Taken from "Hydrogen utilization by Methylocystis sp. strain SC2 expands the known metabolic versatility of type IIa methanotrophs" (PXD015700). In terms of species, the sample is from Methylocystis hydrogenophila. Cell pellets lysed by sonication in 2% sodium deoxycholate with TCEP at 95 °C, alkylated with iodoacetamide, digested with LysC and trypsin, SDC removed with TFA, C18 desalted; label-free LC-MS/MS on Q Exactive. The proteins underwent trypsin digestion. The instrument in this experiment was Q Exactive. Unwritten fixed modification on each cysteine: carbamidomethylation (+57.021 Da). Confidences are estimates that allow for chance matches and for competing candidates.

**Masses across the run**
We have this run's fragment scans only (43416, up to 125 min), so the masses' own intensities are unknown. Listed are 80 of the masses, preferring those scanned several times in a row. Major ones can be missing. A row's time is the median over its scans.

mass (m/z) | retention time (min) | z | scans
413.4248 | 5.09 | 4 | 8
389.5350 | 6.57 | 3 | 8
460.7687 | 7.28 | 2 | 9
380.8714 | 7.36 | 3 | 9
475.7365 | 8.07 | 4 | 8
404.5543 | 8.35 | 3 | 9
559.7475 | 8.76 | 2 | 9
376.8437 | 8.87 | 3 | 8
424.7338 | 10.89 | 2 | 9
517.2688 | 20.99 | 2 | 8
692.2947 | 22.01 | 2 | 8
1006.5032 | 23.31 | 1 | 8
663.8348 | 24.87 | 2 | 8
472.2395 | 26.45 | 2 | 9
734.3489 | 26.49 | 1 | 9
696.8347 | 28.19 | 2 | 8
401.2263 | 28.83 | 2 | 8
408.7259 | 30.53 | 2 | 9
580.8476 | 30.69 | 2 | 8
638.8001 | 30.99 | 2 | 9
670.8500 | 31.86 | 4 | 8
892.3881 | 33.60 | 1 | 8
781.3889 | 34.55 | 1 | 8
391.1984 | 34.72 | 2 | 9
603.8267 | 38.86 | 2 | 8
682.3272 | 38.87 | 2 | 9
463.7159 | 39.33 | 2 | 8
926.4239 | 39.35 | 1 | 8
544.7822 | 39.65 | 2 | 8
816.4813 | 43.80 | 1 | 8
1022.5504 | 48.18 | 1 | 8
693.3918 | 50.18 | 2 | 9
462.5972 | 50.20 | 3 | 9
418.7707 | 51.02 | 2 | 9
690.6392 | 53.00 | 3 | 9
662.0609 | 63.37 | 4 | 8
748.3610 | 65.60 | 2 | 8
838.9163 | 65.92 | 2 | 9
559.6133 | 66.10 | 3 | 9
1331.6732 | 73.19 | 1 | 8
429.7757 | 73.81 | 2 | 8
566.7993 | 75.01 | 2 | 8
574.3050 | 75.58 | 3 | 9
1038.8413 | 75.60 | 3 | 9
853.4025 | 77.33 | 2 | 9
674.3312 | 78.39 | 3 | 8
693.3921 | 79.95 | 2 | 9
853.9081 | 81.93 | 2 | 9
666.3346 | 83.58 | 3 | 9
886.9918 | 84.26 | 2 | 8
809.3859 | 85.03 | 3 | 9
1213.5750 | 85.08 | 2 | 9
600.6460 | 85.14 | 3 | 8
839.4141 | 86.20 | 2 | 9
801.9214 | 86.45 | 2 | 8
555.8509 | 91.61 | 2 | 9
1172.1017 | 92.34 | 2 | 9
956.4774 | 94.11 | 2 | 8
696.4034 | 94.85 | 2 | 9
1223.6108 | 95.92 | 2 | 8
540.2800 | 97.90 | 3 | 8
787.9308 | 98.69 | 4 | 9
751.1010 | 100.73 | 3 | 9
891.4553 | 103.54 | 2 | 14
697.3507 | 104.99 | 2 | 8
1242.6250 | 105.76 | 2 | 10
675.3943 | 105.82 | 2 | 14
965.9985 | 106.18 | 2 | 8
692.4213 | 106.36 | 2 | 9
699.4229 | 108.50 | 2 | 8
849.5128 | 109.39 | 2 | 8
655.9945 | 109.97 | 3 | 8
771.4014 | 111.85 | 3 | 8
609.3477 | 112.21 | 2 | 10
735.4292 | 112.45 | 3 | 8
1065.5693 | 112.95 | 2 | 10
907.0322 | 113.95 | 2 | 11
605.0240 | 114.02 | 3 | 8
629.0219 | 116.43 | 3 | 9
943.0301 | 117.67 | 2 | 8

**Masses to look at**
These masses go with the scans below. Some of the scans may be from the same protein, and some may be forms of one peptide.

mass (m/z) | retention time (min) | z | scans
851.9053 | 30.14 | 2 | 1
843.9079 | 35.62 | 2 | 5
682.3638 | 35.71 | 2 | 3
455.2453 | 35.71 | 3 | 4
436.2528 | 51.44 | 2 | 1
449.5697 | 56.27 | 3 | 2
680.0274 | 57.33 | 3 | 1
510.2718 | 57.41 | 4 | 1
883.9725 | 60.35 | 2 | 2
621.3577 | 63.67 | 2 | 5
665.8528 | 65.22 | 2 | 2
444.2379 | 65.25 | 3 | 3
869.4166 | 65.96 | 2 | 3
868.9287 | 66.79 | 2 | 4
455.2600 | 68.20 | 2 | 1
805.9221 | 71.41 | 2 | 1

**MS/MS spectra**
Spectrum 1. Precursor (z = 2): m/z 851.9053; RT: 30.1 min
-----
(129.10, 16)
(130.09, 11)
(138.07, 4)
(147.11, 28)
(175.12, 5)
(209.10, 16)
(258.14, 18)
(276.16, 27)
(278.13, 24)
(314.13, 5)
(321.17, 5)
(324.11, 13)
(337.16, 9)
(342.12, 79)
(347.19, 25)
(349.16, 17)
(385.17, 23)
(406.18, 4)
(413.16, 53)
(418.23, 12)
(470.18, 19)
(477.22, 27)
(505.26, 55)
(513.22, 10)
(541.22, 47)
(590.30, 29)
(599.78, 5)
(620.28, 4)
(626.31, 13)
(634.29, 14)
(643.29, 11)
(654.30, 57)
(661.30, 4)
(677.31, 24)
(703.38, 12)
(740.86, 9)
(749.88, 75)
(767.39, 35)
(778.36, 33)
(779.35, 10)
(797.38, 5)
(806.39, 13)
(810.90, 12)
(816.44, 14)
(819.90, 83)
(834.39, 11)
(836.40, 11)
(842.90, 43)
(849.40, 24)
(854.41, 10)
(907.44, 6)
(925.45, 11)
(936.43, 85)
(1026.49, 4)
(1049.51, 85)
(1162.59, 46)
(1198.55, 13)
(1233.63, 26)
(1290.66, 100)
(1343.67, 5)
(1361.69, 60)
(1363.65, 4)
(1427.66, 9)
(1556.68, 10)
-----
Call: M[+15.9949]GHAGAIISATGDSAAEK (prob. 0.98)
From: Succinate--CoA ligase [ADP-forming] subunit alpha (sucD, A0A3G8M9D8, Methylocystis rosea)
Annotation:
-----
(129.10, 16) = y1-18
(130.09, 11) = y1-17
(138.07, 4) = unknown
(147.11, 28) = y1
(175.12, 5) = unknown
(209.10, 16) = HA internal
(258.14, 18) = y2-18
(276.16, 27) = y2
(278.13, 24) = b3-64
(314.13, 5) = a3
(321.17, 5) = unknown
(324.11, 13) = b3-18
(337.16, 9) = HAGA internal
(342.12, 79) = b3
(347.19, 25) = y3
(349.16, 17) = b4-64
(385.17, 23) = a4
(406.18, 4) = b5-64
(413.16, 53) = b4
(418.23, 12) = y4
(470.18, 19) = b5
(477.22, 27) = b6-64
(505.26, 55) = y5
(513.22, 10) = a6
(541.22, 47) = b6
(590.30, 29) = b7-64
(599.78, 5) = b13(2+)
(620.28, 4) = y6
(626.31, 13) = a7
(634.29, 14) = b14-18(2+)
(643.29, 11) = b14(2+)
(654.30, 57) = b7
(661.30, 4) = unknown
(677.31, 24) = y7
(703.38, 12) = b8-64
(740.86, 9) = y16-18(2+)
(749.88, 75) = y16(2+)
(767.39, 35) = b8
(778.36, 33) = y8
(779.35, 10) = unknown
(797.38, 5) = unknown
(806.39, 13) = unknown
(810.90, 12) = unknown
(816.44, 14) = unknown
(819.90, 83) = precursor-64(2+)
(834.39, 11) = unknown
(836.40, 11) = b9-18
(842.90, 43) = precursor-18(2+)
(849.40, 24) = y9
(854.41, 10) = b9
(907.44, 6) = b10-18
(925.45, 11) = b10
(936.43, 85) = y10
(1026.49, 4) = b11
(1049.51, 85) = y11
(1162.59, 46) = y12
(1198.55, 13) = b13
(1233.63, 26) = y13
(1290.66, 100) = y14
(1343.67, 5) = y15-18
(1361.69, 60) = y15
(1363.65, 4) = b16-64
(1427.66, 9) = b16
(1556.68, 10) = unknown
-----

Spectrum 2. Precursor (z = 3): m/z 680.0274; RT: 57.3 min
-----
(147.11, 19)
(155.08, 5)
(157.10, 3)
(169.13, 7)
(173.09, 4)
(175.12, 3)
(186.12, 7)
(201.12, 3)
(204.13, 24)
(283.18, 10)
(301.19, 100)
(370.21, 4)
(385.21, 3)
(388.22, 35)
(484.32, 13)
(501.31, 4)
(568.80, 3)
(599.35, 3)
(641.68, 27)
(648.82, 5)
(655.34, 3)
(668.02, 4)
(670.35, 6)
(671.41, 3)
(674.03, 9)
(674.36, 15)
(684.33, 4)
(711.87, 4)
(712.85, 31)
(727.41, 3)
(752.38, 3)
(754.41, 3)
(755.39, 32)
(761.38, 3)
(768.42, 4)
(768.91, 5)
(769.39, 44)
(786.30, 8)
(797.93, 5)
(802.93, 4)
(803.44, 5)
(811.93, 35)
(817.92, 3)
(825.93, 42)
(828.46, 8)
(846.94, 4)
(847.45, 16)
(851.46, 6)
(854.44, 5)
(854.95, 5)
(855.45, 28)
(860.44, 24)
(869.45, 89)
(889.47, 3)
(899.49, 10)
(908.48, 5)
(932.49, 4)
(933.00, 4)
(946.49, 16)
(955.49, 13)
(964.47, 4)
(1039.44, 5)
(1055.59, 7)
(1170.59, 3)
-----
Call: DRRPMLVGPNCAGIISPGK (prob. 0.99)
From: Succinate--CoA ligase [ADP-forming] subunit alpha (sucD, A0A3G8M9D8, Methylocystis rosea)
Annotation:
-----
(147.11, 19) = y1
(155.08, 5) = GP internal
(157.10, 3) = VG internal
(169.13, 7) = unknown
(173.09, 4) = unknown
(175.12, 3) = unknown
(186.12, 7) = y2-18
(201.12, 3) = IS internal
(204.13, 24) = y2
(283.18, 10) = y3-18
(301.19, 100) = y3
(370.21, 4) = y4-18
(385.21, 3) = b6(2+)
(388.22, 35) = y4
(484.32, 13) = unknown
(501.31, 4) = y5
(568.80, 3) = b10(2+)
(599.35, 3) = unknown
(641.68, 27) = y18(3+)
(648.82, 5) = b11(2+)
(655.34, 3) = unknown
(668.02, 4) = unknown
(670.35, 6) = unknown
(671.41, 3) = y7
(674.03, 9) = precursor-18(3+)
(674.36, 15) = precursor-17(3+)
(684.33, 4) = b12(2+)
(711.87, 4) = unknown
(712.85, 31) = b13(2+)
(727.41, 3) = unknown
(752.38, 3) = b6-17
(754.41, 3) = unknown
(755.39, 32) = unknown
(761.38, 3) = unknown
(768.42, 4) = unknown
(768.91, 5) = unknown
(769.39, 44) = b14(2+)
(786.30, 8) = unknown
(797.93, 5) = unknown
(802.93, 4) = unknown
(803.44, 5) = unknown
(811.93, 35) = unknown
(817.92, 3) = unknown
(825.93, 42) = b15(2+)
(828.46, 8) = unknown
(846.94, 4) = unknown
(847.45, 16) = unknown
(851.46, 6) = b7-17
(854.44, 5) = unknown
(854.95, 5) = unknown
(855.45, 28) = unknown
(860.44, 24) = b16-18(2+)
(869.45, 89) = b16(2+)
(889.47, 3) = unknown
(899.49, 10) = unknown
(908.48, 5) = b8-17
(932.49, 4) = unknown
(933.00, 4) = unknown
(946.49, 16) = b18(2+)
(955.49, 13) = unknown
(964.47, 4) = unknown
(1039.44, 5) = unknown
(1055.59, 7) = unknown
(1170.59, 3) = y12
-----

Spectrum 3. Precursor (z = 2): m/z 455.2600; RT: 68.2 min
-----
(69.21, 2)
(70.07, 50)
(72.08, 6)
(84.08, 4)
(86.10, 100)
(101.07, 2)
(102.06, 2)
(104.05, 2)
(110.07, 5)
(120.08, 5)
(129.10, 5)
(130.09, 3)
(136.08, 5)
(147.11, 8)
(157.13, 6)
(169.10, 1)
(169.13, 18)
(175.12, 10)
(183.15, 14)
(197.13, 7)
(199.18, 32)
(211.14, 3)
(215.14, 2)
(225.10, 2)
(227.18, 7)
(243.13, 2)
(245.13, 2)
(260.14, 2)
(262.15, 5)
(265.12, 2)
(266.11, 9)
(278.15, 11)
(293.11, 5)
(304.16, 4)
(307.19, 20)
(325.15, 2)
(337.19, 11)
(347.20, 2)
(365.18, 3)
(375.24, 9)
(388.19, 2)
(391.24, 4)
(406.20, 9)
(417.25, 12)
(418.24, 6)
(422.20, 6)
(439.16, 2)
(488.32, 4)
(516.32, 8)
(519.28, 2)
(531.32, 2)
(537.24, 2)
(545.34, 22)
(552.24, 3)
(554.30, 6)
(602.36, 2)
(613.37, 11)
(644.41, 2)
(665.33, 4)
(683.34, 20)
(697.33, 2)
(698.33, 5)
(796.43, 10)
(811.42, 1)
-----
Call: LLEYLMK (prob. 0.90)
Annotation:
-----
(69.21, 2) = unknown
(70.07, 50) = unknown
(72.08, 6) = unknown
(84.08, 4) = imm(K-17)
(86.10, 100) = imm(L/I)
(101.07, 2) = unknown
(102.06, 2) = imm(E)
(104.05, 2) = imm(M)
(110.07, 5) = unknown
(120.08, 5) = unknown
(129.10, 5) = y1-18
(130.09, 3) = y1-17
(136.08, 5) = imm(Y)
(147.11, 8) = y1
(157.13, 6) = unknown
(169.10, 1) = unknown
(169.13, 18) = unknown
(175.12, 10) = unknown
(183.15, 14) = unknown
(197.13, 7) = unknown
(199.18, 32) = a2
(211.14, 3) = unknown
(215.14, 2) = unknown
(225.10, 2) = unknown
(227.18, 7) = b2
(243.13, 2) = unknown
(245.13, 2) = unknown
(260.14, 2) = y2-18
(262.15, 5) = unknown
(265.12, 2) = unknown
(266.11, 9) = unknown
(278.15, 11) = y2
(293.11, 5) = unknown
(304.16, 4) = unknown
(307.19, 20) = unknown
(325.15, 2) = unknown
(337.19, 11) = unknown
(347.20, 2) = unknown
(365.18, 3) = unknown
(375.24, 9) = unknown
(388.19, 2) = LEY-18 internal
(391.24, 4) = y3
(406.20, 9) = LEY internal
(417.25, 12) = unknown
(418.24, 6) = unknown
(422.20, 6) = unknown
(439.16, 2) = unknown
(488.32, 4) = unknown
(516.32, 8) = unknown
(519.28, 2) = b4
(531.32, 2) = unknown
(537.24, 2) = unknown
(545.34, 22) = unknown
(552.24, 3) = unknown
(554.30, 6) = y4
(602.36, 2) = unknown
(613.37, 11) = unknown
(644.41, 2) = unknown
(665.33, 4) = y5-18
(683.34, 20) = y5
(697.33, 2) = unknown
(698.33, 5) = unknown
(796.43, 10) = y6
(811.42, 1) = unknown
-----
Probable co-eluting peptide: [-17.0265]-QGPVGLISR, charge 2, m/z 455.26; its peaks: y1 at 175.12, y2 at 262.15, b3 at 266.11, b4 at 365.18, y3 at 375.24, b5 at 422.20, y4 at 488.32, y5 at 545.34, y6 at 644.41

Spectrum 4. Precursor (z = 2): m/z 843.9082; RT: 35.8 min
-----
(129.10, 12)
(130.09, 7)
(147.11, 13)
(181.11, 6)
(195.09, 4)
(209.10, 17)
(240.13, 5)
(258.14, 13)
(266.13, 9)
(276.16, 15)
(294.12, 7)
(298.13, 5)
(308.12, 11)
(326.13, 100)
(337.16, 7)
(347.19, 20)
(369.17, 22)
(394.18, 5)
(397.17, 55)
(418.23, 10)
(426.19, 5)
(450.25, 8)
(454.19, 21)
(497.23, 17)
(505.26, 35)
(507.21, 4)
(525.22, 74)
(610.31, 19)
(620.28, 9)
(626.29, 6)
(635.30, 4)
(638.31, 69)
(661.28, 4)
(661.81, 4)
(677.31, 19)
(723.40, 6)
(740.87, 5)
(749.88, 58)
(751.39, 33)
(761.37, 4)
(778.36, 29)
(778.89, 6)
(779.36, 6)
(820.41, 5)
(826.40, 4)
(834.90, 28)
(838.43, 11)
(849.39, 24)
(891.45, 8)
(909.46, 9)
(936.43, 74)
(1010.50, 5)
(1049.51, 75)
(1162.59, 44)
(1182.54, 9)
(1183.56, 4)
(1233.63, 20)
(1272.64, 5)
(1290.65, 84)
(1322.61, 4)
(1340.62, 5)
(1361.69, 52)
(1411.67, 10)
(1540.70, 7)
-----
Against scan 1, this peptide measures about 15.99 Da lighter. The peaks in common include scan 1's y9, y10, y11, y12, y13, y14, y15 and y16(2+). Moved by the same mass: that scan's b3 to 326.13, b4 to 397.17, b5 to 454.19, b6 to 525.22, b7 to 638.31.
Call: MGHAGAIISATGDSAAEK (prob. 0.99)
From: Succinate--CoA ligase [ADP-forming] subunit alpha (sucD, A0A3G8M9D8, Methylocystis rosea)
Annotation:
-----
(129.10, 12) = y1-18
(130.09, 7) = y1-17
(147.11, 13) = y1
(181.11, 6) = HA-28 internal
(195.09, 4) = GH internal
(209.10, 17) = HA internal
(240.13, 5) = unknown
(258.14, 13) = y2-18
(266.13, 9) = GHA internal
(276.16, 15) = y2
(294.12, 7) = unknown
(298.13, 5) = a3
(308.12, 11) = b3-18
(326.13, 100) = b3
(337.16, 7) = HAGA internal
(347.19, 20) = y3
(369.17, 22) = a4
(394.18, 5) = unknown
(397.17, 55) = b4
(418.23, 10) = y4
(426.19, 5) = a5
(450.25, 8) = unknown
(454.19, 21) = b5
(497.23, 17) = a6
(505.26, 35) = y5
(507.21, 4) = b6-18
(525.22, 74) = b6
(610.31, 19) = a7
(620.28, 9) = y6
(626.29, 6) = b14-18(2+)
(635.30, 4) = b14(2+)
(638.31, 69) = b7
(661.28, 4) = unknown
(661.81, 4) = b15-18(2+)
(677.31, 19) = y7
(723.40, 6) = a8
(740.87, 5) = y16-18(2+)
(749.88, 58) = y16(2+)
(751.39, 33) = b8
(761.37, 4) = unknown
(778.36, 29) = y8
(778.89, 6) = unknown
(779.36, 6) = unknown
(820.41, 5) = b9-18
(826.40, 4) = unknown
(834.90, 28) = precursor-18(2+)
(838.43, 11) = b9
(849.39, 24) = y9
(891.45, 8) = b10-18
(909.46, 9) = b10
(936.43, 74) = y10
(1010.50, 5) = b11
(1049.51, 75) = y11
(1162.59, 44) = y12
(1182.54, 9) = unknown
(1183.56, 4) = unknown
(1233.63, 20) = y13
(1272.64, 5) = y14-18
(1290.65, 84) = y14
(1322.61, 4) = b15-18
(1340.62, 5) = b15
(1361.69, 52) = y15
(1411.67, 10) = b16
(1540.70, 7) = b17
-----

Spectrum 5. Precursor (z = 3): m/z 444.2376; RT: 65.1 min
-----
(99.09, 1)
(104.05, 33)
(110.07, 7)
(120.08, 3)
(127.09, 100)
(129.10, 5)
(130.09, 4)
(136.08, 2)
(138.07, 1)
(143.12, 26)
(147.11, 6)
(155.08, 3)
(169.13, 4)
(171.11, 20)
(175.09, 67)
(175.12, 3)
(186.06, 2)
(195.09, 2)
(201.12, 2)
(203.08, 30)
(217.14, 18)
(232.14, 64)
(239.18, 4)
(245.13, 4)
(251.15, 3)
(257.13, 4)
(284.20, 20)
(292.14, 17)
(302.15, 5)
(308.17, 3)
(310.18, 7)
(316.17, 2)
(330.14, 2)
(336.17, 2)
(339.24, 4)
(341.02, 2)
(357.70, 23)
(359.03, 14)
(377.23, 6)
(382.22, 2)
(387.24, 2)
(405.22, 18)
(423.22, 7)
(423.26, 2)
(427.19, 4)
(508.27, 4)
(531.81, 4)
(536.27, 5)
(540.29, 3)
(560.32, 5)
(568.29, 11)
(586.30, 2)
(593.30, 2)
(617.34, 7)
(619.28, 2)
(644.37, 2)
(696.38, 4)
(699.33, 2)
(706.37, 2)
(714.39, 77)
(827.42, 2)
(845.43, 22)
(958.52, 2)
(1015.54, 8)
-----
Call: AMLGIMPGHIYK (prob. 0.99)
From: Succinate--CoA ligase [ADP-forming] subunit alpha (sucD, A0A3G8M9D8, Methylocystis rosea)
Annotation:
-----
(99.09, 1) = unknown
(104.05, 33) = imm(M)
(110.07, 7) = imm(H)
(120.08, 3) = unknown
(127.09, 100) = PG-28 internal
(129.10, 5) = y1-18
(130.09, 4) = y1-17
(136.08, 2) = imm(Y)
(138.07, 1) = unknown
(143.12, 26) = LG-28 internal
(147.11, 6) = y1
(155.08, 3) = PG internal
(169.13, 4) = unknown
(171.11, 20) = LG internal
(175.09, 67) = a2
(175.12, 3) = unknown
(186.06, 2) = unknown
(195.09, 2) = GH internal
(201.12, 2) = unknown
(203.08, 30) = b2
(217.14, 18) = ML-28 internal
(232.14, 64) = unknown
(239.18, 4) = unknown
(245.13, 4) = ML internal
(251.15, 3) = HI internal
(257.13, 4) = unknown
(284.20, 20) = LGI internal
(292.14, 17) = PGH internal
(302.15, 5) = MLG internal
(308.17, 3) = GHI internal
(310.18, 7) = y2
(316.17, 2) = b3
(330.14, 2) = unknown
(336.17, 2) = unknown
(339.24, 4) = unknown
(341.02, 2) = unknown
(357.70, 23) = y6(2+)
(359.03, 14) = unknown
(377.23, 6) = unknown
(382.22, 2) = unknown
(387.24, 2) = unknown
(405.22, 18) = PGHI internal
(423.22, 7) = y7(2+)
(423.26, 2) = y3
(427.19, 4) = unknown
(508.27, 4) = y9(2+)
(531.81, 4) = unknown
(536.27, 5) = unknown
(540.29, 3) = unknown
(560.32, 5) = y4
(568.29, 11) = PGHIY internal
(586.30, 2) = unknown
(593.30, 2) = unknown
(617.34, 7) = y5
(619.28, 2) = unknown
(644.37, 2) = unknown
(696.38, 4) = unknown
(699.33, 2) = unknown
(706.37, 2) = unknown
(714.39, 77) = y6
(827.42, 2) = unknown
(845.43, 22) = y7
(958.52, 2) = y8
(1015.54, 8) = y9
-----

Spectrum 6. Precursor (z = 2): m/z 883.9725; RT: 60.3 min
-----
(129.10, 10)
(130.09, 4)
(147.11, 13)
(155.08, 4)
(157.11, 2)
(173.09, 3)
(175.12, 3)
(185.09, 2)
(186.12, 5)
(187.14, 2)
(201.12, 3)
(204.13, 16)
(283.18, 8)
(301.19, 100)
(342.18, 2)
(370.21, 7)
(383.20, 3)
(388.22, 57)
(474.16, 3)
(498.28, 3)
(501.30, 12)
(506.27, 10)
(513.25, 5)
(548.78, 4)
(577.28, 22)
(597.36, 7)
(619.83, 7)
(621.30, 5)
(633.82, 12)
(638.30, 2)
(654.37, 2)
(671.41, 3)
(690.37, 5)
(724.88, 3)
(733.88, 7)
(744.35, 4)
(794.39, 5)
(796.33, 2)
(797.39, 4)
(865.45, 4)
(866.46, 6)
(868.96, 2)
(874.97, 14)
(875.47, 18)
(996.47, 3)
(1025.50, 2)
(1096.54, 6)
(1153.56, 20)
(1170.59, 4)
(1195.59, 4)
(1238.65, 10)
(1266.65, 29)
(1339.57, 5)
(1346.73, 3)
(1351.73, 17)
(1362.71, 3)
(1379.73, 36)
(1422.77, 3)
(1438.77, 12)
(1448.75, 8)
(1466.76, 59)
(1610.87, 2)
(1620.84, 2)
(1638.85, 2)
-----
Against scan 2, this peptide measures about 271.13 Da lighter. Recurring here: that scan's y1, y2, y3, y4, y5, y7 and y12. Shifted by that mass, divided by the ion's charge: that scan's b11(2+) to 513.25 (b9(2+) here), b12(2+) to 548.78 (b10(2+) here), b13(2+) to 577.28 (b11(2+) here), b14(2+) to 633.82 (b12(2+) here), b15(2+) to 690.37 (b13(2+) here).
Call: RPMLVGPNCAGIISPGK (prob. 0.99)
From: Succinate--CoA ligase [ADP-forming] subunit alpha (sucD, A0A3G8M9D8, Methylocystis rosea)
Annotation:
-----
(129.10, 10) = y1-18
(130.09, 4) = y1-17
(147.11, 13) = y1
(155.08, 4) = GP internal
(157.11, 2) = unknown
(173.09, 3) = unknown
(175.12, 3) = unknown
(185.09, 2) = SP internal
(186.12, 5) = y2-18
(187.14, 2) = unknown
(201.12, 3) = IS internal
(204.13, 16) = y2
(283.18, 8) = y3-18
(301.19, 100) = y3
(342.18, 2) = unknown
(370.21, 7) = y4-18
(383.20, 3) = unknown
(388.22, 57) = y4
(474.16, 3) = unknown
(498.28, 3) = b4
(501.30, 12) = y5
(506.27, 10) = unknown
(513.25, 5) = b9(2+)
(548.78, 4) = b10(2+)
(577.28, 22) = b11(2+)
(597.36, 7) = b5
(619.83, 7) = unknown
(621.30, 5) = unknown
(633.82, 12) = b12(2+)
(638.30, 2) = unknown
(654.37, 2) = b6
(671.41, 3) = y7
(690.37, 5) = b13(2+)
(724.88, 3) = b14-18(2+)
(733.88, 7) = b14(2+)
(744.35, 4) = unknown
(794.39, 5) = unknown
(796.33, 2) = unknown
(797.39, 4) = unknown
(865.45, 4) = unknown
(866.46, 6) = unknown
(868.96, 2) = unknown
(874.97, 14) = precursor-18(2+)
(875.47, 18) = precursor-17(2+)
(996.47, 3) = unknown
(1025.50, 2) = b9
(1096.54, 6) = b10
(1153.56, 20) = b11
(1170.59, 4) = y12
(1195.59, 4) = unknown
(1238.65, 10) = a12
(1266.65, 29) = b12
(1339.57, 5) = unknown
(1346.73, 3) = unknown
(1351.73, 17) = a13
(1362.71, 3) = b13-17
(1379.73, 36) = b13
(1422.77, 3) = unknown
(1438.77, 12) = a14
(1448.75, 8) = b14-18
(1466.76, 59) = b14
(1610.87, 2) = unknown
(1620.84, 2) = b16
(1638.85, 2) = unknown
-----

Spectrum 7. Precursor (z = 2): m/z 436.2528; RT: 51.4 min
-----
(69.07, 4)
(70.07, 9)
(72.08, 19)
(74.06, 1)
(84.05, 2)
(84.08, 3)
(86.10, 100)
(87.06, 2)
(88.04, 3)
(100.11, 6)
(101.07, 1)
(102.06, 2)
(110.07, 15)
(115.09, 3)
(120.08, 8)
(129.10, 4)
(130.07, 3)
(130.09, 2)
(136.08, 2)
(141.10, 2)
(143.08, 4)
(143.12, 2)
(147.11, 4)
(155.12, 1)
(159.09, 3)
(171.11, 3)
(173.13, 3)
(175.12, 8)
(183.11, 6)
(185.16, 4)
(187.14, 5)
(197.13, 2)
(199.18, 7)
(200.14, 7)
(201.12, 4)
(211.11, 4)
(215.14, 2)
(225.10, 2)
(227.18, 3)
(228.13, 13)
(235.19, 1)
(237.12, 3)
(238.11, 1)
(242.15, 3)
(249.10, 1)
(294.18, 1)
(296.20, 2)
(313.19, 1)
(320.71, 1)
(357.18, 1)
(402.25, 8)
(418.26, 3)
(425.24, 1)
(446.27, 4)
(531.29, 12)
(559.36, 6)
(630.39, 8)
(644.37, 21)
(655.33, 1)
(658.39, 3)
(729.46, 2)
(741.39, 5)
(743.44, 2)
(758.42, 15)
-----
Call: INLENLR (prob. 0.98)
From: Pantothenate kinase (coaA, A0ABX6EJZ6, Methylocystis rosea)
Annotation:
-----
(69.07, 4) = unknown
(70.07, 9) = unknown
(72.08, 19) = unknown
(74.06, 1) = unknown
(84.05, 2) = imm(E-18)
(84.08, 3) = unknown
(86.10, 100) = imm(L/I)
(87.06, 2) = imm(N)
(88.04, 3) = unknown
(100.11, 6) = unknown
(101.07, 1) = unknown
(102.06, 2) = imm(E)
(110.07, 15) = unknown
(115.09, 3) = unknown
(120.08, 8) = unknown
(129.10, 4) = unknown
(130.07, 3) = unknown
(130.09, 2) = unknown
(136.08, 2) = unknown
(141.10, 2) = unknown
(143.08, 4) = unknown
(143.12, 2) = unknown
(147.11, 4) = unknown
(155.12, 1) = unknown
(159.09, 3) = unknown
(171.11, 3) = unknown
(173.13, 3) = unknown
(175.12, 8) = y1
(183.11, 6) = unknown
(185.16, 4) = unknown
(187.14, 5) = unknown
(197.13, 2) = unknown
(199.18, 7) = unknown
(200.14, 7) = a2
(201.12, 4) = unknown
(211.11, 4) = b2-17
(215.14, 2) = unknown
(225.10, 2) = unknown
(227.18, 3) = unknown
(228.13, 13) = b2
(235.19, 1) = unknown
(237.12, 3) = unknown
(238.11, 1) = unknown
(242.15, 3) = unknown
(249.10, 1) = unknown
(294.18, 1) = unknown
(296.20, 2) = unknown
(313.19, 1) = unknown
(320.71, 1) = unknown
(357.18, 1) = NLE internal
(402.25, 8) = y3
(418.26, 3) = unknown
(425.24, 1) = unknown
(446.27, 4) = unknown
(531.29, 12) = y4
(559.36, 6) = unknown
(630.39, 8) = unknown
(644.37, 21) = y5
(655.33, 1) = unknown
(658.39, 3) = unknown
(729.46, 2) = unknown
(741.39, 5) = y6-17
(743.44, 2) = unknown
(758.42, 15) = y6
-----

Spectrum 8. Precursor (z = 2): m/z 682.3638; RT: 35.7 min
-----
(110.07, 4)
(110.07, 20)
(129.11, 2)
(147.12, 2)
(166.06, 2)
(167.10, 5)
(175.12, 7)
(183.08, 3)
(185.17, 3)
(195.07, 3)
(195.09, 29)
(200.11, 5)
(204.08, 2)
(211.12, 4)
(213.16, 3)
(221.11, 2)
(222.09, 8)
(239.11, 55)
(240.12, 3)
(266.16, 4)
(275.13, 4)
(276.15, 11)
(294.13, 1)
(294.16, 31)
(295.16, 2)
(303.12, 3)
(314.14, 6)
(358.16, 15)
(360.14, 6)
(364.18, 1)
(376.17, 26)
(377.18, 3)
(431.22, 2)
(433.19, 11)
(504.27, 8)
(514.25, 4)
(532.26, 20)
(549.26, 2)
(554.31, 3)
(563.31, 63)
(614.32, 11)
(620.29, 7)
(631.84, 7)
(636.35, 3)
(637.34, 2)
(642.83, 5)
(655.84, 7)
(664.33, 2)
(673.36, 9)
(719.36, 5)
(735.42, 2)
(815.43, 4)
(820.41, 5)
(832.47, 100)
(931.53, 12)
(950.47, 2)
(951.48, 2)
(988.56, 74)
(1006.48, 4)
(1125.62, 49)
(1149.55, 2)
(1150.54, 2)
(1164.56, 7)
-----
Call: THHGVPVFNTVR (prob. 0.99)
From: Succinate--CoA ligase [ADP-forming] subunit alpha (sucD, A0A3G8M9D8, Methylocystis rosea)
Annotation:
-----
(110.07, 4) = unknown
(110.07, 20) = unknown
(129.11, 2) = unknown
(147.12, 2) = unknown
(166.06, 2) = unknown
(167.10, 5) = unknown
(175.12, 7) = unknown
(183.08, 3) = unknown
(185.17, 3) = unknown
(195.07, 3) = unknown
(195.09, 29) = unknown
(200.11, 5) = unknown
(204.08, 2) = unknown
(211.12, 4) = unknown
(213.16, 3) = unknown
(221.11, 2) = unknown
(222.09, 8) = unknown
(239.11, 55) = b2
(240.12, 3) = unknown
(266.16, 4) = unknown
(275.13, 4) = HH internal
(276.15, 11) = unknown
(294.13, 1) = unknown
(294.16, 31) = HGV internal
(295.16, 2) = unknown
(303.12, 3) = unknown
(314.14, 6) = unknown
(358.16, 15) = b3-18
(360.14, 6) = unknown
(364.18, 1) = unknown
(376.17, 26) = b3
(377.18, 3) = unknown
(431.22, 2) = unknown
(433.19, 11) = b4
(504.27, 8) = a5
(514.25, 4) = b5-18
(532.26, 20) = b5
(549.26, 2) = unknown
(554.31, 3) = y10-18(2+)
(563.31, 63) = y10(2+)
(614.32, 11) = unknown
(620.29, 7) = unknown
(631.84, 7) = y11(2+)
(636.35, 3) = y5
(637.34, 2) = unknown
(642.83, 5) = unknown
(655.84, 7) = unknown
(664.33, 2) = unknown
(673.36, 9) = precursor-18(2+)
(719.36, 5) = unknown
(735.42, 2) = y6
(815.43, 4) = y7-17
(820.41, 5) = unknown
(832.47, 100) = y7
(931.53, 12) = y8
(950.47, 2) = unknown
(951.48, 2) = unknown
(988.56, 74) = y9
(1006.48, 4) = unknown
(1125.62, 49) = y10
(1149.55, 2) = unknown
(1150.54, 2) = unknown
(1164.56, 7) = unknown
-----

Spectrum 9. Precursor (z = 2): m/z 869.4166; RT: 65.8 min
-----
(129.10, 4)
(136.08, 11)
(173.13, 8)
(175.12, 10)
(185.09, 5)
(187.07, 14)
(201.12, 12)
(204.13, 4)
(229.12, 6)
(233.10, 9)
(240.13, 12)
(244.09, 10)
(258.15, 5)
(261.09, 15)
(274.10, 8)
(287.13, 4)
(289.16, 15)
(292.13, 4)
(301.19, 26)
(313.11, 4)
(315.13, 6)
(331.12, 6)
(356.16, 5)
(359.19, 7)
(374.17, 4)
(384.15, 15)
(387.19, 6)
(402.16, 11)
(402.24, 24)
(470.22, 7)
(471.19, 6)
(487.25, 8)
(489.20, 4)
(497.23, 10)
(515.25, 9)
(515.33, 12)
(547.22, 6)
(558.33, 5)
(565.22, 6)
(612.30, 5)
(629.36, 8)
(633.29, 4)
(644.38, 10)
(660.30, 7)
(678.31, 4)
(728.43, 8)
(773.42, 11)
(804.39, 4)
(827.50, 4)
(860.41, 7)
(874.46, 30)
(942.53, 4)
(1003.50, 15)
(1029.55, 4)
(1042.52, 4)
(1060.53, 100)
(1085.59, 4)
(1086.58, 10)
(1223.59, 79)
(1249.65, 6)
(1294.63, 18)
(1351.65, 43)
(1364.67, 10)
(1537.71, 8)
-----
Call: EMIDYGSN[+0.9840]VVAGVTPGK (prob. 0.99)
From: Succinate--CoA ligase [ADP-forming] subunit alpha (sucD, A0A3G8M9D8, Methylocystis rosea)
Annotation:
-----
(129.10, 4) = y1-18
(136.08, 11) = imm(Y)
(173.13, 8) = unknown
(175.12, 10) = unknown
(185.09, 5) = unknown
(187.07, 14) = unknown
(201.12, 12) = unknown
(204.13, 4) = y2
(229.12, 6) = unknown
(233.10, 9) = a2
(240.13, 12) = GVT-18 internal
(244.09, 10) = unknown
(258.15, 5) = GVT internal
(261.09, 15) = b2
(274.10, 8) = unknown
(287.13, 4) = unknown
(289.16, 15) = unknown
(292.13, 4) = unknown
(301.19, 26) = y3
(313.11, 4) = unknown
(315.13, 6) = unknown
(331.12, 6) = unknown
(356.16, 5) = b3-18
(359.19, 7) = unknown
(374.17, 4) = b3
(384.15, 15) = unknown
(387.19, 6) = unknown
(402.16, 11) = unknown
(402.24, 24) = y4
(470.22, 7) = unknown
(471.19, 6) = b4-18
(487.25, 8) = unknown
(489.20, 4) = b4
(497.23, 10) = unknown
(515.25, 9) = unknown
(515.33, 12) = unknown
(547.22, 6) = unknown
(558.33, 5) = y6
(565.22, 6) = unknown
(612.30, 5) = unknown
(629.36, 8) = y7
(633.29, 4) = unknown
(644.38, 10) = unknown
(660.30, 7) = unknown
(678.31, 4) = unknown
(728.43, 8) = y8
(773.42, 11) = unknown
(804.39, 4) = unknown
(827.50, 4) = y9
(860.41, 7) = precursor-18(2+)
(874.46, 30) = unknown
(942.53, 4) = y10
(1003.50, 15) = unknown
(1029.55, 4) = y11
(1042.52, 4) = unknown
(1060.53, 100) = unknown
(1085.59, 4) = unknown
(1086.58, 10) = y12
(1223.59, 79) = unknown
(1249.65, 6) = y13
(1294.63, 18) = unknown
(1351.65, 43) = unknown
(1364.67, 10) = y14
(1537.71, 8) = unknown
-----

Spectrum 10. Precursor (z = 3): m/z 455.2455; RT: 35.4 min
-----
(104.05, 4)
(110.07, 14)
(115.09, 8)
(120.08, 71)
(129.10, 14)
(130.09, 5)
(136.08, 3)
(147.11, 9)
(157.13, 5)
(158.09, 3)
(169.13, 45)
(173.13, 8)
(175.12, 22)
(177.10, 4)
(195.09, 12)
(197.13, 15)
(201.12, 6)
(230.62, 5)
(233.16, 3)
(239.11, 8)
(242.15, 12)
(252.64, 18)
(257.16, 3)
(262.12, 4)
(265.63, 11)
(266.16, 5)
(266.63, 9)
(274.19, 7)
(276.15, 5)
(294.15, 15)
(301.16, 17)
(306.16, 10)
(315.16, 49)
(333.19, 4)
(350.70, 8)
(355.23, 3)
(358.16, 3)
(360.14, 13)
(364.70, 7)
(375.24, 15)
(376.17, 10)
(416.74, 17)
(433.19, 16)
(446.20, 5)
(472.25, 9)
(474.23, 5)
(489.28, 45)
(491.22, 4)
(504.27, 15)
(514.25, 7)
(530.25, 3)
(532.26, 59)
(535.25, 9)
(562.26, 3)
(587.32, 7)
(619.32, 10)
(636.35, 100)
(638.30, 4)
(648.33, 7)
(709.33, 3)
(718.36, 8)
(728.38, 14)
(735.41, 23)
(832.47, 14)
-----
The same neutral mass as scan 8, at another charge and at about the same time. The peaks in common include that scan's b2, b3, b4, b5, y5, y6 and y7.
Call: THHGVPVFNTVR (prob. 0.99)
From: Succinate--CoA ligase [ADP-forming] subunit alpha (sucD, A0A3G8M9D8, Methylocystis rosea)
Annotation:
-----
(104.05, 4) = unknown
(110.07, 14) = imm(H)
(115.09, 8) = unknown
(120.08, 71) = imm(F)
(129.10, 14) = unknown
(130.09, 5) = unknown
(136.08, 3) = unknown
(147.11, 9) = unknown
(157.13, 5) = unknown
(158.09, 3) = y1-17
(169.13, 45) = VP-28 internal
(173.13, 8) = TV-28 internal
(175.12, 22) = y1
(177.10, 4) = unknown
(195.09, 12) = HG internal
(197.13, 15) = VP internal
(201.12, 6) = TV internal
(230.62, 5) = unknown
(233.16, 3) = unknown
(239.11, 8) = b2
(242.15, 12) = unknown
(252.64, 18) = unknown
(257.16, 3) = y2-17
(262.12, 4) = FN internal
(265.63, 11) = unknown
(266.16, 5) = unknown
(266.63, 9) = b5(2+)
(274.19, 7) = y2
(276.15, 5) = unknown
(294.15, 15) = HGV internal
(301.16, 17) = unknown
(306.16, 10) = b6-18(2+)
(315.16, 49) = b6(2+)
(333.19, 4) = unknown
(350.70, 8) = unknown
(355.23, 3) = unknown
(358.16, 3) = b3-18
(360.14, 13) = unknown
(364.70, 7) = b7(2+)
(375.24, 15) = y3
(376.17, 10) = b3
(416.74, 17) = y7(2+)
(433.19, 16) = b4
(446.20, 5) = unknown
(472.25, 9) = y4-17
(474.23, 5) = unknown
(489.28, 45) = y4
(491.22, 4) = unknown
(504.27, 15) = a5
(514.25, 7) = b5-18
(530.25, 3) = unknown
(532.26, 59) = b5
(535.25, 9) = unknown
(562.26, 3) = unknown
(587.32, 7) = unknown
(619.32, 10) = y5-17
(636.35, 100) = y5
(638.30, 4) = unknown
(648.33, 7) = unknown
(709.33, 3) = unknown
(718.36, 8) = unknown
(728.38, 14) = b7
(735.41, 23) = y6
(832.47, 14) = y7
-----

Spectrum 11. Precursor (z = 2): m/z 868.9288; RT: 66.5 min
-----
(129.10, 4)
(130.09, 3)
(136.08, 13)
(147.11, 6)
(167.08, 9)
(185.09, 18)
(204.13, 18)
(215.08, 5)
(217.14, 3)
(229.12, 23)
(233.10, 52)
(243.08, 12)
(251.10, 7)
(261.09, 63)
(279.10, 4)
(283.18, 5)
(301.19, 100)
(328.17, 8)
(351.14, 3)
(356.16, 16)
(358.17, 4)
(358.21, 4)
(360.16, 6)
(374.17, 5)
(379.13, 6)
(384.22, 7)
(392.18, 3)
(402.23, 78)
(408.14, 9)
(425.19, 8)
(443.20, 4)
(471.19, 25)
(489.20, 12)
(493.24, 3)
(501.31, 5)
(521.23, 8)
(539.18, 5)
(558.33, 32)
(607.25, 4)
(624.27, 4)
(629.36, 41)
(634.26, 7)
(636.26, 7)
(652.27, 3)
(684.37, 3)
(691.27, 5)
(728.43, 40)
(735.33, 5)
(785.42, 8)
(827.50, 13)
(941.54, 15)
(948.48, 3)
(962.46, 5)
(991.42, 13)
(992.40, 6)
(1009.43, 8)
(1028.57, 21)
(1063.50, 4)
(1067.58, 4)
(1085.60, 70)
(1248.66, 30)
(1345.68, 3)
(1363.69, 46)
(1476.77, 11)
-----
Relative to scan 9, this peptide measures about 0.98 Da lighter. The peaks in common include that scan's b4, y2, y3, y4, y6, y7, y8 and y9. Moved by the same mass: that scan's y10 to 941.54, y11 to 1028.57, y12 to 1085.60, y13 to 1248.66, y14 to 1363.69.
Call: EMIDYGSNVVAGVTPGK (prob. 0.99)
From: Succinate--CoA ligase [ADP-forming] subunit alpha (sucD, A0A3G8M9D8, Methylocystis rosea)
Annotation:
-----
(129.10, 4) = y1-18
(130.09, 3) = y1-17
(136.08, 13) = imm(Y)
(147.11, 6) = y1
(167.08, 9) = unknown
(185.09, 18) = unknown
(204.13, 18) = y2
(215.08, 5) = unknown
(217.14, 3) = unknown
(229.12, 23) = ID internal
(233.10, 52) = a2
(243.08, 12) = b2-18
(251.10, 7) = DY-28 internal
(261.09, 63) = b2
(279.10, 4) = DY internal
(283.18, 5) = y3-18
(301.19, 100) = y3
(328.17, 8) = unknown
(351.14, 3) = unknown
(356.16, 16) = b3-18
(358.17, 4) = GSNV internal
(358.21, 4) = unknown
(360.16, 6) = MID internal
(374.17, 5) = b3
(379.13, 6) = unknown
(384.22, 7) = y4-18
(392.18, 3) = IDY internal
(402.23, 78) = y4
(408.14, 9) = unknown
(425.19, 8) = unknown
(443.20, 4) = unknown
(471.19, 25) = b4-18
(489.20, 12) = b4
(493.24, 3) = unknown
(501.31, 5) = y5
(521.23, 8) = unknown
(539.18, 5) = unknown
(558.33, 32) = y6
(607.25, 4) = unknown
(624.27, 4) = a5
(629.36, 41) = y7
(634.26, 7) = b5-18
(636.26, 7) = unknown
(652.27, 3) = b5
(684.37, 3) = unknown
(691.27, 5) = unknown
(728.43, 40) = y8
(735.33, 5) = unknown
(785.42, 8) = unknown
(827.50, 13) = y9
(941.54, 15) = y10
(948.48, 3) = unknown
(962.46, 5) = unknown
(991.42, 13) = b9-18
(992.40, 6) = b9-17
(1009.43, 8) = b9
(1028.57, 21) = y11
(1063.50, 4) = unknown
(1067.58, 4) = y12-18
(1085.60, 70) = y12
(1248.66, 30) = y13
(1345.68, 3) = y14-18
(1363.69, 46) = y14
(1476.77, 11) = y15
-----

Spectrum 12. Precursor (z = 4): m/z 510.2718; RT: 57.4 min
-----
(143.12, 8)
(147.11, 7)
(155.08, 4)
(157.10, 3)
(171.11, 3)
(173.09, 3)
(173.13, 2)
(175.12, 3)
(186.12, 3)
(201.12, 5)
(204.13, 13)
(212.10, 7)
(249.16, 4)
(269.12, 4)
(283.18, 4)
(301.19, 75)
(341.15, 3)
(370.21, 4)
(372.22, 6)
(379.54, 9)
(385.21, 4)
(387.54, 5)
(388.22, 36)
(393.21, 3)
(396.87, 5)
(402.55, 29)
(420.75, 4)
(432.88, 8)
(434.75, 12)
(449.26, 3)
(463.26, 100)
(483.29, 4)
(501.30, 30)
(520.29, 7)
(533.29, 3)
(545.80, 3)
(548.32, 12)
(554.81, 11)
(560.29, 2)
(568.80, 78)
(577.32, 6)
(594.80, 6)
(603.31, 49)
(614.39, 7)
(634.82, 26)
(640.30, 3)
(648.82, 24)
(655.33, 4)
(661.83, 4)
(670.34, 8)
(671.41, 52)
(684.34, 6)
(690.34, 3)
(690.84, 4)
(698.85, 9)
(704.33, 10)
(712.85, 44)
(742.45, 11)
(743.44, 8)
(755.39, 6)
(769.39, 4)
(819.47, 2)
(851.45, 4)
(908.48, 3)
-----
Same neutral mass as scan 2, in a different charge state and at about the same time. Shared peaks include that scan's b13(2+), b14(2+), y1, y2, y3, y4, y5 and y7.
Call: DRRPMLVGPNCAGIISPGK (prob. 0.99)
From: Succinate--CoA ligase [ADP-forming] subunit alpha (sucD, A0A3G8M9D8, Methylocystis rosea)
Annotation:
-----
(143.12, 8) = GI-28 internal
(147.11, 7) = y1
(155.08, 4) = GP internal
(157.10, 3) = VG internal
(171.11, 3) = GI internal
(173.09, 3) = unknown
(173.13, 2) = IS-28 internal
(175.12, 3) = unknown
(186.12, 3) = y2-18
(201.12, 5) = IS internal
(204.13, 13) = y2
(212.10, 7) = PN internal
(249.16, 4) = unknown
(269.12, 4) = GPN internal
(283.18, 4) = y3-18
(301.19, 75) = y3
(341.15, 3) = unknown
(370.21, 4) = y4-18
(372.22, 6) = unknown
(379.54, 9) = b10(3+)
(385.21, 4) = b6(2+)
(387.54, 5) = unknown
(388.22, 36) = y4
(393.21, 3) = unknown
(396.87, 5) = unknown
(402.55, 29) = unknown
(420.75, 4) = unknown
(432.88, 8) = b11(3+)
(434.75, 12) = b7(2+)
(449.26, 3) = unknown
(463.26, 100) = b8(2+)
(483.29, 4) = y5-18
(501.30, 30) = y5
(520.29, 7) = unknown
(533.29, 3) = unknown
(545.80, 3) = unknown
(548.32, 12) = unknown
(554.81, 11) = unknown
(560.29, 2) = b10-17(2+)
(568.80, 78) = b10(2+)
(577.32, 6) = unknown
(594.80, 6) = unknown
(603.31, 49) = unknown
(614.39, 7) = y6
(634.82, 26) = unknown
(640.30, 3) = b11-17(2+)
(648.82, 24) = b11(2+)
(655.33, 4) = unknown
(661.83, 4) = unknown
(670.34, 8) = unknown
(671.41, 52) = y7
(684.34, 6) = b12(2+)
(690.34, 3) = unknown
(690.84, 4) = unknown
(698.85, 9) = unknown
(704.33, 10) = b13-17(2+)
(712.85, 44) = b13(2+)
(742.45, 11) = y8
(743.44, 8) = unknown
(755.39, 6) = unknown
(769.39, 4) = b14(2+)
(819.47, 2) = unknown
(851.45, 4) = b7-17
(908.48, 3) = b8-17
-----

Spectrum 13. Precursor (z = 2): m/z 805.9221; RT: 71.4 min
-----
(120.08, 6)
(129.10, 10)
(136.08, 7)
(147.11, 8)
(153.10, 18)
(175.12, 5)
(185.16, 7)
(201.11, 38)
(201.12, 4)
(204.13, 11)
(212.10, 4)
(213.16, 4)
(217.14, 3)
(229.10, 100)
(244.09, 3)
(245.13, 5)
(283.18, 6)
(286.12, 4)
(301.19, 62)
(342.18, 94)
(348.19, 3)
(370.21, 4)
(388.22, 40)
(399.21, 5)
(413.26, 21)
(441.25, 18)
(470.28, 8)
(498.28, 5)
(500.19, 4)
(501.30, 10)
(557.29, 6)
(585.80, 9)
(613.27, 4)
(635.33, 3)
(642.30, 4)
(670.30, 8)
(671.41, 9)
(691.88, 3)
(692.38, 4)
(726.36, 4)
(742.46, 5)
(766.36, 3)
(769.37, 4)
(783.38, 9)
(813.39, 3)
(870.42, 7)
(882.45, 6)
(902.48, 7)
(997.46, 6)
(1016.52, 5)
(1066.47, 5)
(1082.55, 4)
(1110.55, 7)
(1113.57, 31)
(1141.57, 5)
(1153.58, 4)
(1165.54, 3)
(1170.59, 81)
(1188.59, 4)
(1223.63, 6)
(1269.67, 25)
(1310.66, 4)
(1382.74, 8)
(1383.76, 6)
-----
Against scan 6, the neutral mass is about 156.10 Da lighter. Shared peaks include that scan's y1, y2, y3, y4, y5, y7 and y12. Shifted by that mass: that scan's b4 to 342.18 (b3 here), b5 to 441.25 (b4 here), b6 to 498.28 (b5 here), b11 to 997.46 (b10 here), b12 to 1110.55 (b11 here).
Call: PMLVGPNCAGIISPGK (prob. 0.99)
From: Succinate--CoA ligase [ADP-forming] subunit alpha (sucD, A0A3G8M9D8, Methylocystis rosea)
Annotation:
-----
(120.08, 6) = unknown
(129.10, 10) = y1-18
(136.08, 7) = unknown
(147.11, 8) = y1
(153.10, 18) = unknown
(175.12, 5) = unknown
(185.16, 7) = LV-28 internal
(201.11, 38) = a2
(201.12, 4) = IS internal
(204.13, 11) = y2
(212.10, 4) = PN internal
(213.16, 4) = LV internal
(217.14, 3) = ML-28 internal
(229.10, 100) = b2
(244.09, 3) = unknown
(245.13, 5) = ML internal
(283.18, 6) = y3-18
(286.12, 4) = unknown
(301.19, 62) = y3
(342.18, 94) = b3
(348.19, 3) = unknown
(370.21, 4) = y4-18
(388.22, 40) = y4
(399.21, 5) = unknown
(413.26, 21) = a4
(441.25, 18) = b4
(470.28, 8) = a5
(498.28, 5) = b5
(500.19, 4) = PNCAG internal
(501.30, 10) = y5
(557.29, 6) = y11(2+)
(585.80, 9) = y12(2+)
(613.27, 4) = PNCAGI internal
(635.33, 3) = y13(2+)
(642.30, 4) = unknown
(670.30, 8) = unknown
(671.41, 9) = y7
(691.88, 3) = y14(2+)
(692.38, 4) = y14(2+) iso1
(726.36, 4) = unknown
(742.46, 5) = unknown
(766.36, 3) = unknown
(769.37, 4) = unknown
(783.38, 9) = unknown
(813.39, 3) = unknown
(870.42, 7) = unknown
(882.45, 6) = unknown
(902.48, 7) = y9
(997.46, 6) = b10
(1016.52, 5) = y10
(1066.47, 5) = unknown
(1082.55, 4) = a11
(1110.55, 7) = b11
(1113.57, 31) = y11
(1141.57, 5) = unknown
(1153.58, 4) = y12-17
(1165.54, 3) = unknown
(1170.59, 81) = y12
(1188.59, 4) = unknown
(1223.63, 6) = b12
(1269.67, 25) = y13
(1310.66, 4) = b13
(1382.74, 8) = y14
(1383.76, 6) = unknown
-----

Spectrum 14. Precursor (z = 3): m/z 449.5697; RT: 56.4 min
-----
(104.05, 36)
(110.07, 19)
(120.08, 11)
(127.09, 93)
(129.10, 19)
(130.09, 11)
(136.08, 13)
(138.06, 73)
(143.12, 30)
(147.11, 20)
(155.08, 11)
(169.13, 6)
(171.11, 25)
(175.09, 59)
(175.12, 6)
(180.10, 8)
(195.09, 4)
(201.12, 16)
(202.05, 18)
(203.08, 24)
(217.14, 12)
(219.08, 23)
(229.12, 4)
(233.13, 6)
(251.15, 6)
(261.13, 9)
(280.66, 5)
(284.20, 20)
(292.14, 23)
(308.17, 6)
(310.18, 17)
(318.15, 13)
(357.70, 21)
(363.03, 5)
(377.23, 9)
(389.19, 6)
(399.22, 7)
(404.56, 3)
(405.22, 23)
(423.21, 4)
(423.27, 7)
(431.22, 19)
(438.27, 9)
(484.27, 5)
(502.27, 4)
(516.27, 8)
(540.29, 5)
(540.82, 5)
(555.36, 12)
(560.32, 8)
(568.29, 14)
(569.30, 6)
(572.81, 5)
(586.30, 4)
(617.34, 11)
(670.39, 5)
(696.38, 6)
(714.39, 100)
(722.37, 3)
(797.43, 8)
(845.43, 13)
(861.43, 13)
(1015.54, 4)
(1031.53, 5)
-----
Relative to scan 5, this peptide measures about 16.00 Da heavier. The peaks in common include that scan's y1, y2, y4, y5, y6, y6(2+), y7 and y9. Shifted by that mass: scan 5's b2 to 219.08.
Call: AM[+15.9949]LGIMPGHIYK (prob. 0.65) / AMLGIM[+15.9949]PGHIYK (prob. 0.35)
The site of the modification is ambiguous.
From: Succinate--CoA ligase [ADP-forming] subunit alpha (sucD, A0A3G8M9D8, Methylocystis rosea)
Annotation for the leading candidate:
-----
(104.05, 36) = imm(M)
(110.07, 19) = imm(H)
(120.08, 11) = unknown
(127.09, 93) = unknown
(129.10, 19) = y1-18
(130.09, 11) = y1-17
(136.08, 13) = imm(Y)
(138.06, 73) = unknown
(143.12, 30) = unknown
(147.11, 20) = y1
(155.08, 11) = b2-64
(169.13, 6) = unknown
(171.11, 25) = unknown
(175.09, 59) = unknown
(175.12, 6) = unknown
(180.10, 8) = unknown
(195.09, 4) = unknown
(201.12, 16) = unknown
(202.05, 18) = unknown
(203.08, 24) = unknown
(217.14, 12) = unknown
(219.08, 23) = b2
(229.12, 4) = unknown
(233.13, 6) = unknown
(251.15, 6) = unknown
(261.13, 9) = unknown
(280.66, 5) = y4(2+)
(284.20, 20) = LGI internal
(292.14, 23) = PGH internal
(308.17, 6) = GHI internal
(310.18, 17) = y2
(318.15, 13) = M[+15.9949]LG internal
(357.70, 21) = y6(2+)
(363.03, 5) = unknown
(377.23, 9) = unknown
(389.19, 6) = b4
(399.22, 7) = unknown
(404.56, 3) = unknown
(405.22, 23) = PGHI internal
(423.21, 4) = unknown
(423.27, 7) = unknown
(431.22, 19) = unknown
(438.27, 9) = b5-64
(484.27, 5) = unknown
(502.27, 4) = b5
(516.27, 8) = unknown
(540.29, 5) = unknown
(540.82, 5) = unknown
(555.36, 12) = unknown
(560.32, 8) = y4
(568.29, 14) = PGHIY internal
(569.30, 6) = unknown
(572.81, 5) = unknown
(586.30, 4) = unknown
(617.34, 11) = y5
(670.39, 5) = unknown
(696.38, 6) = unknown
(714.39, 100) = y6
(722.37, 3) = unknown
(797.43, 8) = unknown
(845.43, 13) = y7
(861.43, 13) = unknown
(1015.54, 4) = y9
(1031.53, 5) = unknown
-----

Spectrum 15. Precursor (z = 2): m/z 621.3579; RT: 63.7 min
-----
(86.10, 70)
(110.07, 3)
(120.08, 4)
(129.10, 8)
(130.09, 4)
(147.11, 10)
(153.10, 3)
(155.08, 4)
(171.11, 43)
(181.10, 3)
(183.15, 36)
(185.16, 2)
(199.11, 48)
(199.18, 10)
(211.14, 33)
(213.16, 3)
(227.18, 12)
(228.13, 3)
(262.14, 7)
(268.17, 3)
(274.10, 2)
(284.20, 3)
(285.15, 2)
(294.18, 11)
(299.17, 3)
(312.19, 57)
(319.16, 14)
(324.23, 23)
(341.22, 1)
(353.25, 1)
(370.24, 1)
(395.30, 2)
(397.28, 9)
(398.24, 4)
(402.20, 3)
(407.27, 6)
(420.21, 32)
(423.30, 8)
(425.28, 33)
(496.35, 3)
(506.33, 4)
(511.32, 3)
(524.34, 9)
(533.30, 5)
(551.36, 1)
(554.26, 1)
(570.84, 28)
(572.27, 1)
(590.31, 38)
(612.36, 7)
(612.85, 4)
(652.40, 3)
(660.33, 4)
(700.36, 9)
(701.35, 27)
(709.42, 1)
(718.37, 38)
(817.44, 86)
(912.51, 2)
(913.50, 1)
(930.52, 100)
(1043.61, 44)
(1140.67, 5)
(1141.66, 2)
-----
Call: TPILVQGITGDK (prob. 0.99)
From: Succinate--CoA ligase [ADP-forming] subunit alpha (sucD, A0A3G8M9D8, Methylocystis rosea)
Annotation:
-----
(86.10, 70) = imm(L/I)
(110.07, 3) = unknown
(120.08, 4) = unknown
(129.10, 8) = y1-18
(130.09, 4) = y1-17
(147.11, 10) = y1
(153.10, 3) = unknown
(155.08, 4) = unknown
(171.11, 43) = a2
(181.10, 3) = b2-18
(183.15, 36) = PI-28 internal
(185.16, 2) = LV-28 internal
(199.11, 48) = b2
(199.18, 10) = IL-28 internal
(211.14, 33) = PI internal
(213.16, 3) = LV internal
(227.18, 12) = IL internal
(228.13, 3) = VQ internal
(262.14, 7) = y2
(268.17, 3) = unknown
(274.10, 2) = TGD internal
(284.20, 3) = a3
(285.15, 2) = VQG internal
(294.18, 11) = b3-18
(299.17, 3) = QGI internal
(312.19, 57) = b3
(319.16, 14) = y3
(324.23, 23) = PIL internal
(341.22, 1) = LVQ internal
(353.25, 1) = unknown
(370.24, 1) = unknown
(395.30, 2) = unknown
(397.28, 9) = a4
(398.24, 4) = LVQG internal
(402.20, 3) = y4-18
(407.27, 6) = b4-18
(420.21, 32) = y4
(423.30, 8) = PILV internal
(425.28, 33) = b4
(496.35, 3) = a5
(506.33, 4) = b5-18
(511.32, 3) = unknown
(524.34, 9) = b5
(533.30, 5) = y5
(551.36, 1) = PILVQ internal
(554.26, 1) = unknown
(570.84, 28) = y11(2+)
(572.27, 1) = unknown
(590.31, 38) = y6
(612.36, 7) = precursor-18(2+)
(612.85, 4) = precursor-17(2+)
(652.40, 3) = b6
(660.33, 4) = unknown
(700.36, 9) = y7-18
(701.35, 27) = y7-17
(709.42, 1) = b7
(718.37, 38) = y7
(817.44, 86) = y8
(912.51, 2) = y9-18
(913.50, 1) = y9-17
(930.52, 100) = y9
(1043.61, 44) = y10
(1140.67, 5) = y11
(1141.66, 2) = unknown
-----

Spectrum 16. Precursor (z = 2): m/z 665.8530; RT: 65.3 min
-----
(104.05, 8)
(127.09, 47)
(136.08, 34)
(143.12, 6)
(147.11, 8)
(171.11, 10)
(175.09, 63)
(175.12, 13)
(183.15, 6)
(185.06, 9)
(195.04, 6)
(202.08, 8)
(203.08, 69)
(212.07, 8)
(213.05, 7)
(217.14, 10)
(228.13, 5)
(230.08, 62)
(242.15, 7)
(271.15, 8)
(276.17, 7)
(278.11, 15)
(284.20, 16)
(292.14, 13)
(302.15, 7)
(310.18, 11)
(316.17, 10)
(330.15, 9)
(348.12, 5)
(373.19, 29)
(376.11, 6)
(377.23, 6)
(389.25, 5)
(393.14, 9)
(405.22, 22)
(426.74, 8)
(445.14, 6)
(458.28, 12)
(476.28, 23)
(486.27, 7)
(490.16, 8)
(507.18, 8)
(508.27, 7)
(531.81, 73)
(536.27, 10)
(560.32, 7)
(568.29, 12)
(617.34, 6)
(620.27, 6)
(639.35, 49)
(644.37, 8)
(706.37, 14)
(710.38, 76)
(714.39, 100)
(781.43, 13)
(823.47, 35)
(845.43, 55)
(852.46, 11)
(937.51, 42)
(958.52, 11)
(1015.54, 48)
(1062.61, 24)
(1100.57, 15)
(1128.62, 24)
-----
Same neutral mass as scan 5, at another charge and at about the same time. The peaks in common include scan 5's y2, y4, y5, y6, y7, y8, y9 and y9(2+).
Call: AMLGIMPGHIYK (prob. 0.99)
From: Succinate--CoA ligase [ADP-forming] subunit alpha (sucD, A0A3G8M9D8, Methylocystis rosea)
Annotation:
-----
(104.05, 8) = imm(M)
(127.09, 47) = unknown
(136.08, 34) = imm(Y)
(143.12, 6) = unknown
(147.11, 8) = y1
(171.11, 10) = unknown
(175.09, 63) = a2
(175.12, 13) = unknown
(183.15, 6) = unknown
(185.06, 9) = unknown
(195.04, 6) = unknown
(202.08, 8) = unknown
(203.08, 69) = b2
(212.07, 8) = unknown
(213.05, 7) = unknown
(217.14, 10) = unknown
(228.13, 5) = unknown
(230.08, 62) = unknown
(242.15, 7) = unknown
(271.15, 8) = unknown
(276.17, 7) = unknown
(278.11, 15) = unknown
(284.20, 16) = LGI internal
(292.14, 13) = PGH internal
(302.15, 7) = MLG internal
(310.18, 11) = y2
(316.17, 10) = b3
(330.15, 9) = unknown
(348.12, 5) = unknown
(373.19, 29) = b4
(376.11, 6) = unknown
(377.23, 6) = unknown
(389.25, 5) = unknown
(393.14, 9) = unknown
(405.22, 22) = PGHI internal
(426.74, 8) = unknown
(445.14, 6) = unknown
(458.28, 12) = a5
(476.28, 23) = unknown
(486.27, 7) = b5
(490.16, 8) = unknown
(507.18, 8) = unknown
(508.27, 7) = y9(2+)
(531.81, 73) = unknown
(536.27, 10) = unknown
(560.32, 7) = y4
(568.29, 12) = PGHIY internal
(617.34, 6) = y5
(620.27, 6) = unknown
(639.35, 49) = unknown
(644.37, 8) = unknown
(706.37, 14) = unknown
(710.38, 76) = unknown
(714.39, 100) = y6
(781.43, 13) = unknown
(823.47, 35) = unknown
(845.43, 55) = y7
(852.46, 11) = unknown
(937.51, 42) = unknown
(958.52, 11) = y8
(1015.54, 48) = y9
(1062.61, 24) = unknown
(1100.57, 15) = unknown
(1128.62, 24) = y10
-----

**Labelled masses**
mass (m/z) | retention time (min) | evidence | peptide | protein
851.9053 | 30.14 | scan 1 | M[+15.9949]GHAGAIISATGDSAAEK | sucD
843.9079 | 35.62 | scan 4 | MGHAGAIISATGDSAAEK | sucD
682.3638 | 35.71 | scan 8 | THHGVPVFNTVR | sucD
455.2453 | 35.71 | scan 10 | THHGVPVFNTVR | sucD
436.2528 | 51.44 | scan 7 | INLENLR | coaA
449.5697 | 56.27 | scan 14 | AM[+15.9949]LGIMPGHIYK (site uncertain) | sucD
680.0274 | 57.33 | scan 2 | DRRPMLVGPNCAGIISPGK | sucD
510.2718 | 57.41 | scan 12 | DRRPMLVGPNCAGIISPGK | sucD
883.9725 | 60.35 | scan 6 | RPMLVGPNCAGIISPGK | sucD
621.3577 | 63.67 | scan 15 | TPILVQGITGDK | sucD
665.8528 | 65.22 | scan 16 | AMLGIMPGHIYK | sucD
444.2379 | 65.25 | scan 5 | AMLGIMPGHIYK | sucD
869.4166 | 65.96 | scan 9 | EMIDYGSN[+0.9840]VVAGVTPGK | sucD
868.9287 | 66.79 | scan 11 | EMIDYGSNVVAGVTPGK | sucD
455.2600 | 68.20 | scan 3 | LLEYLMK | -
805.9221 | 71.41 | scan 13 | PMLVGPNCAGIISPGK | sucD

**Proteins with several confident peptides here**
- Scans 1, 2, 4, 5, 6, 8, 9, 10, 11, 12, 13, 14, 15 and 16: 8 peptides of Succinate--CoA ligase [ADP-forming] subunit alpha (sucD, A0A3G8M9D8, Methylocystis rosea). These scans cover residues 9-20, 27-43, 47-58, 118-148 and 249-266 of its 295 residues.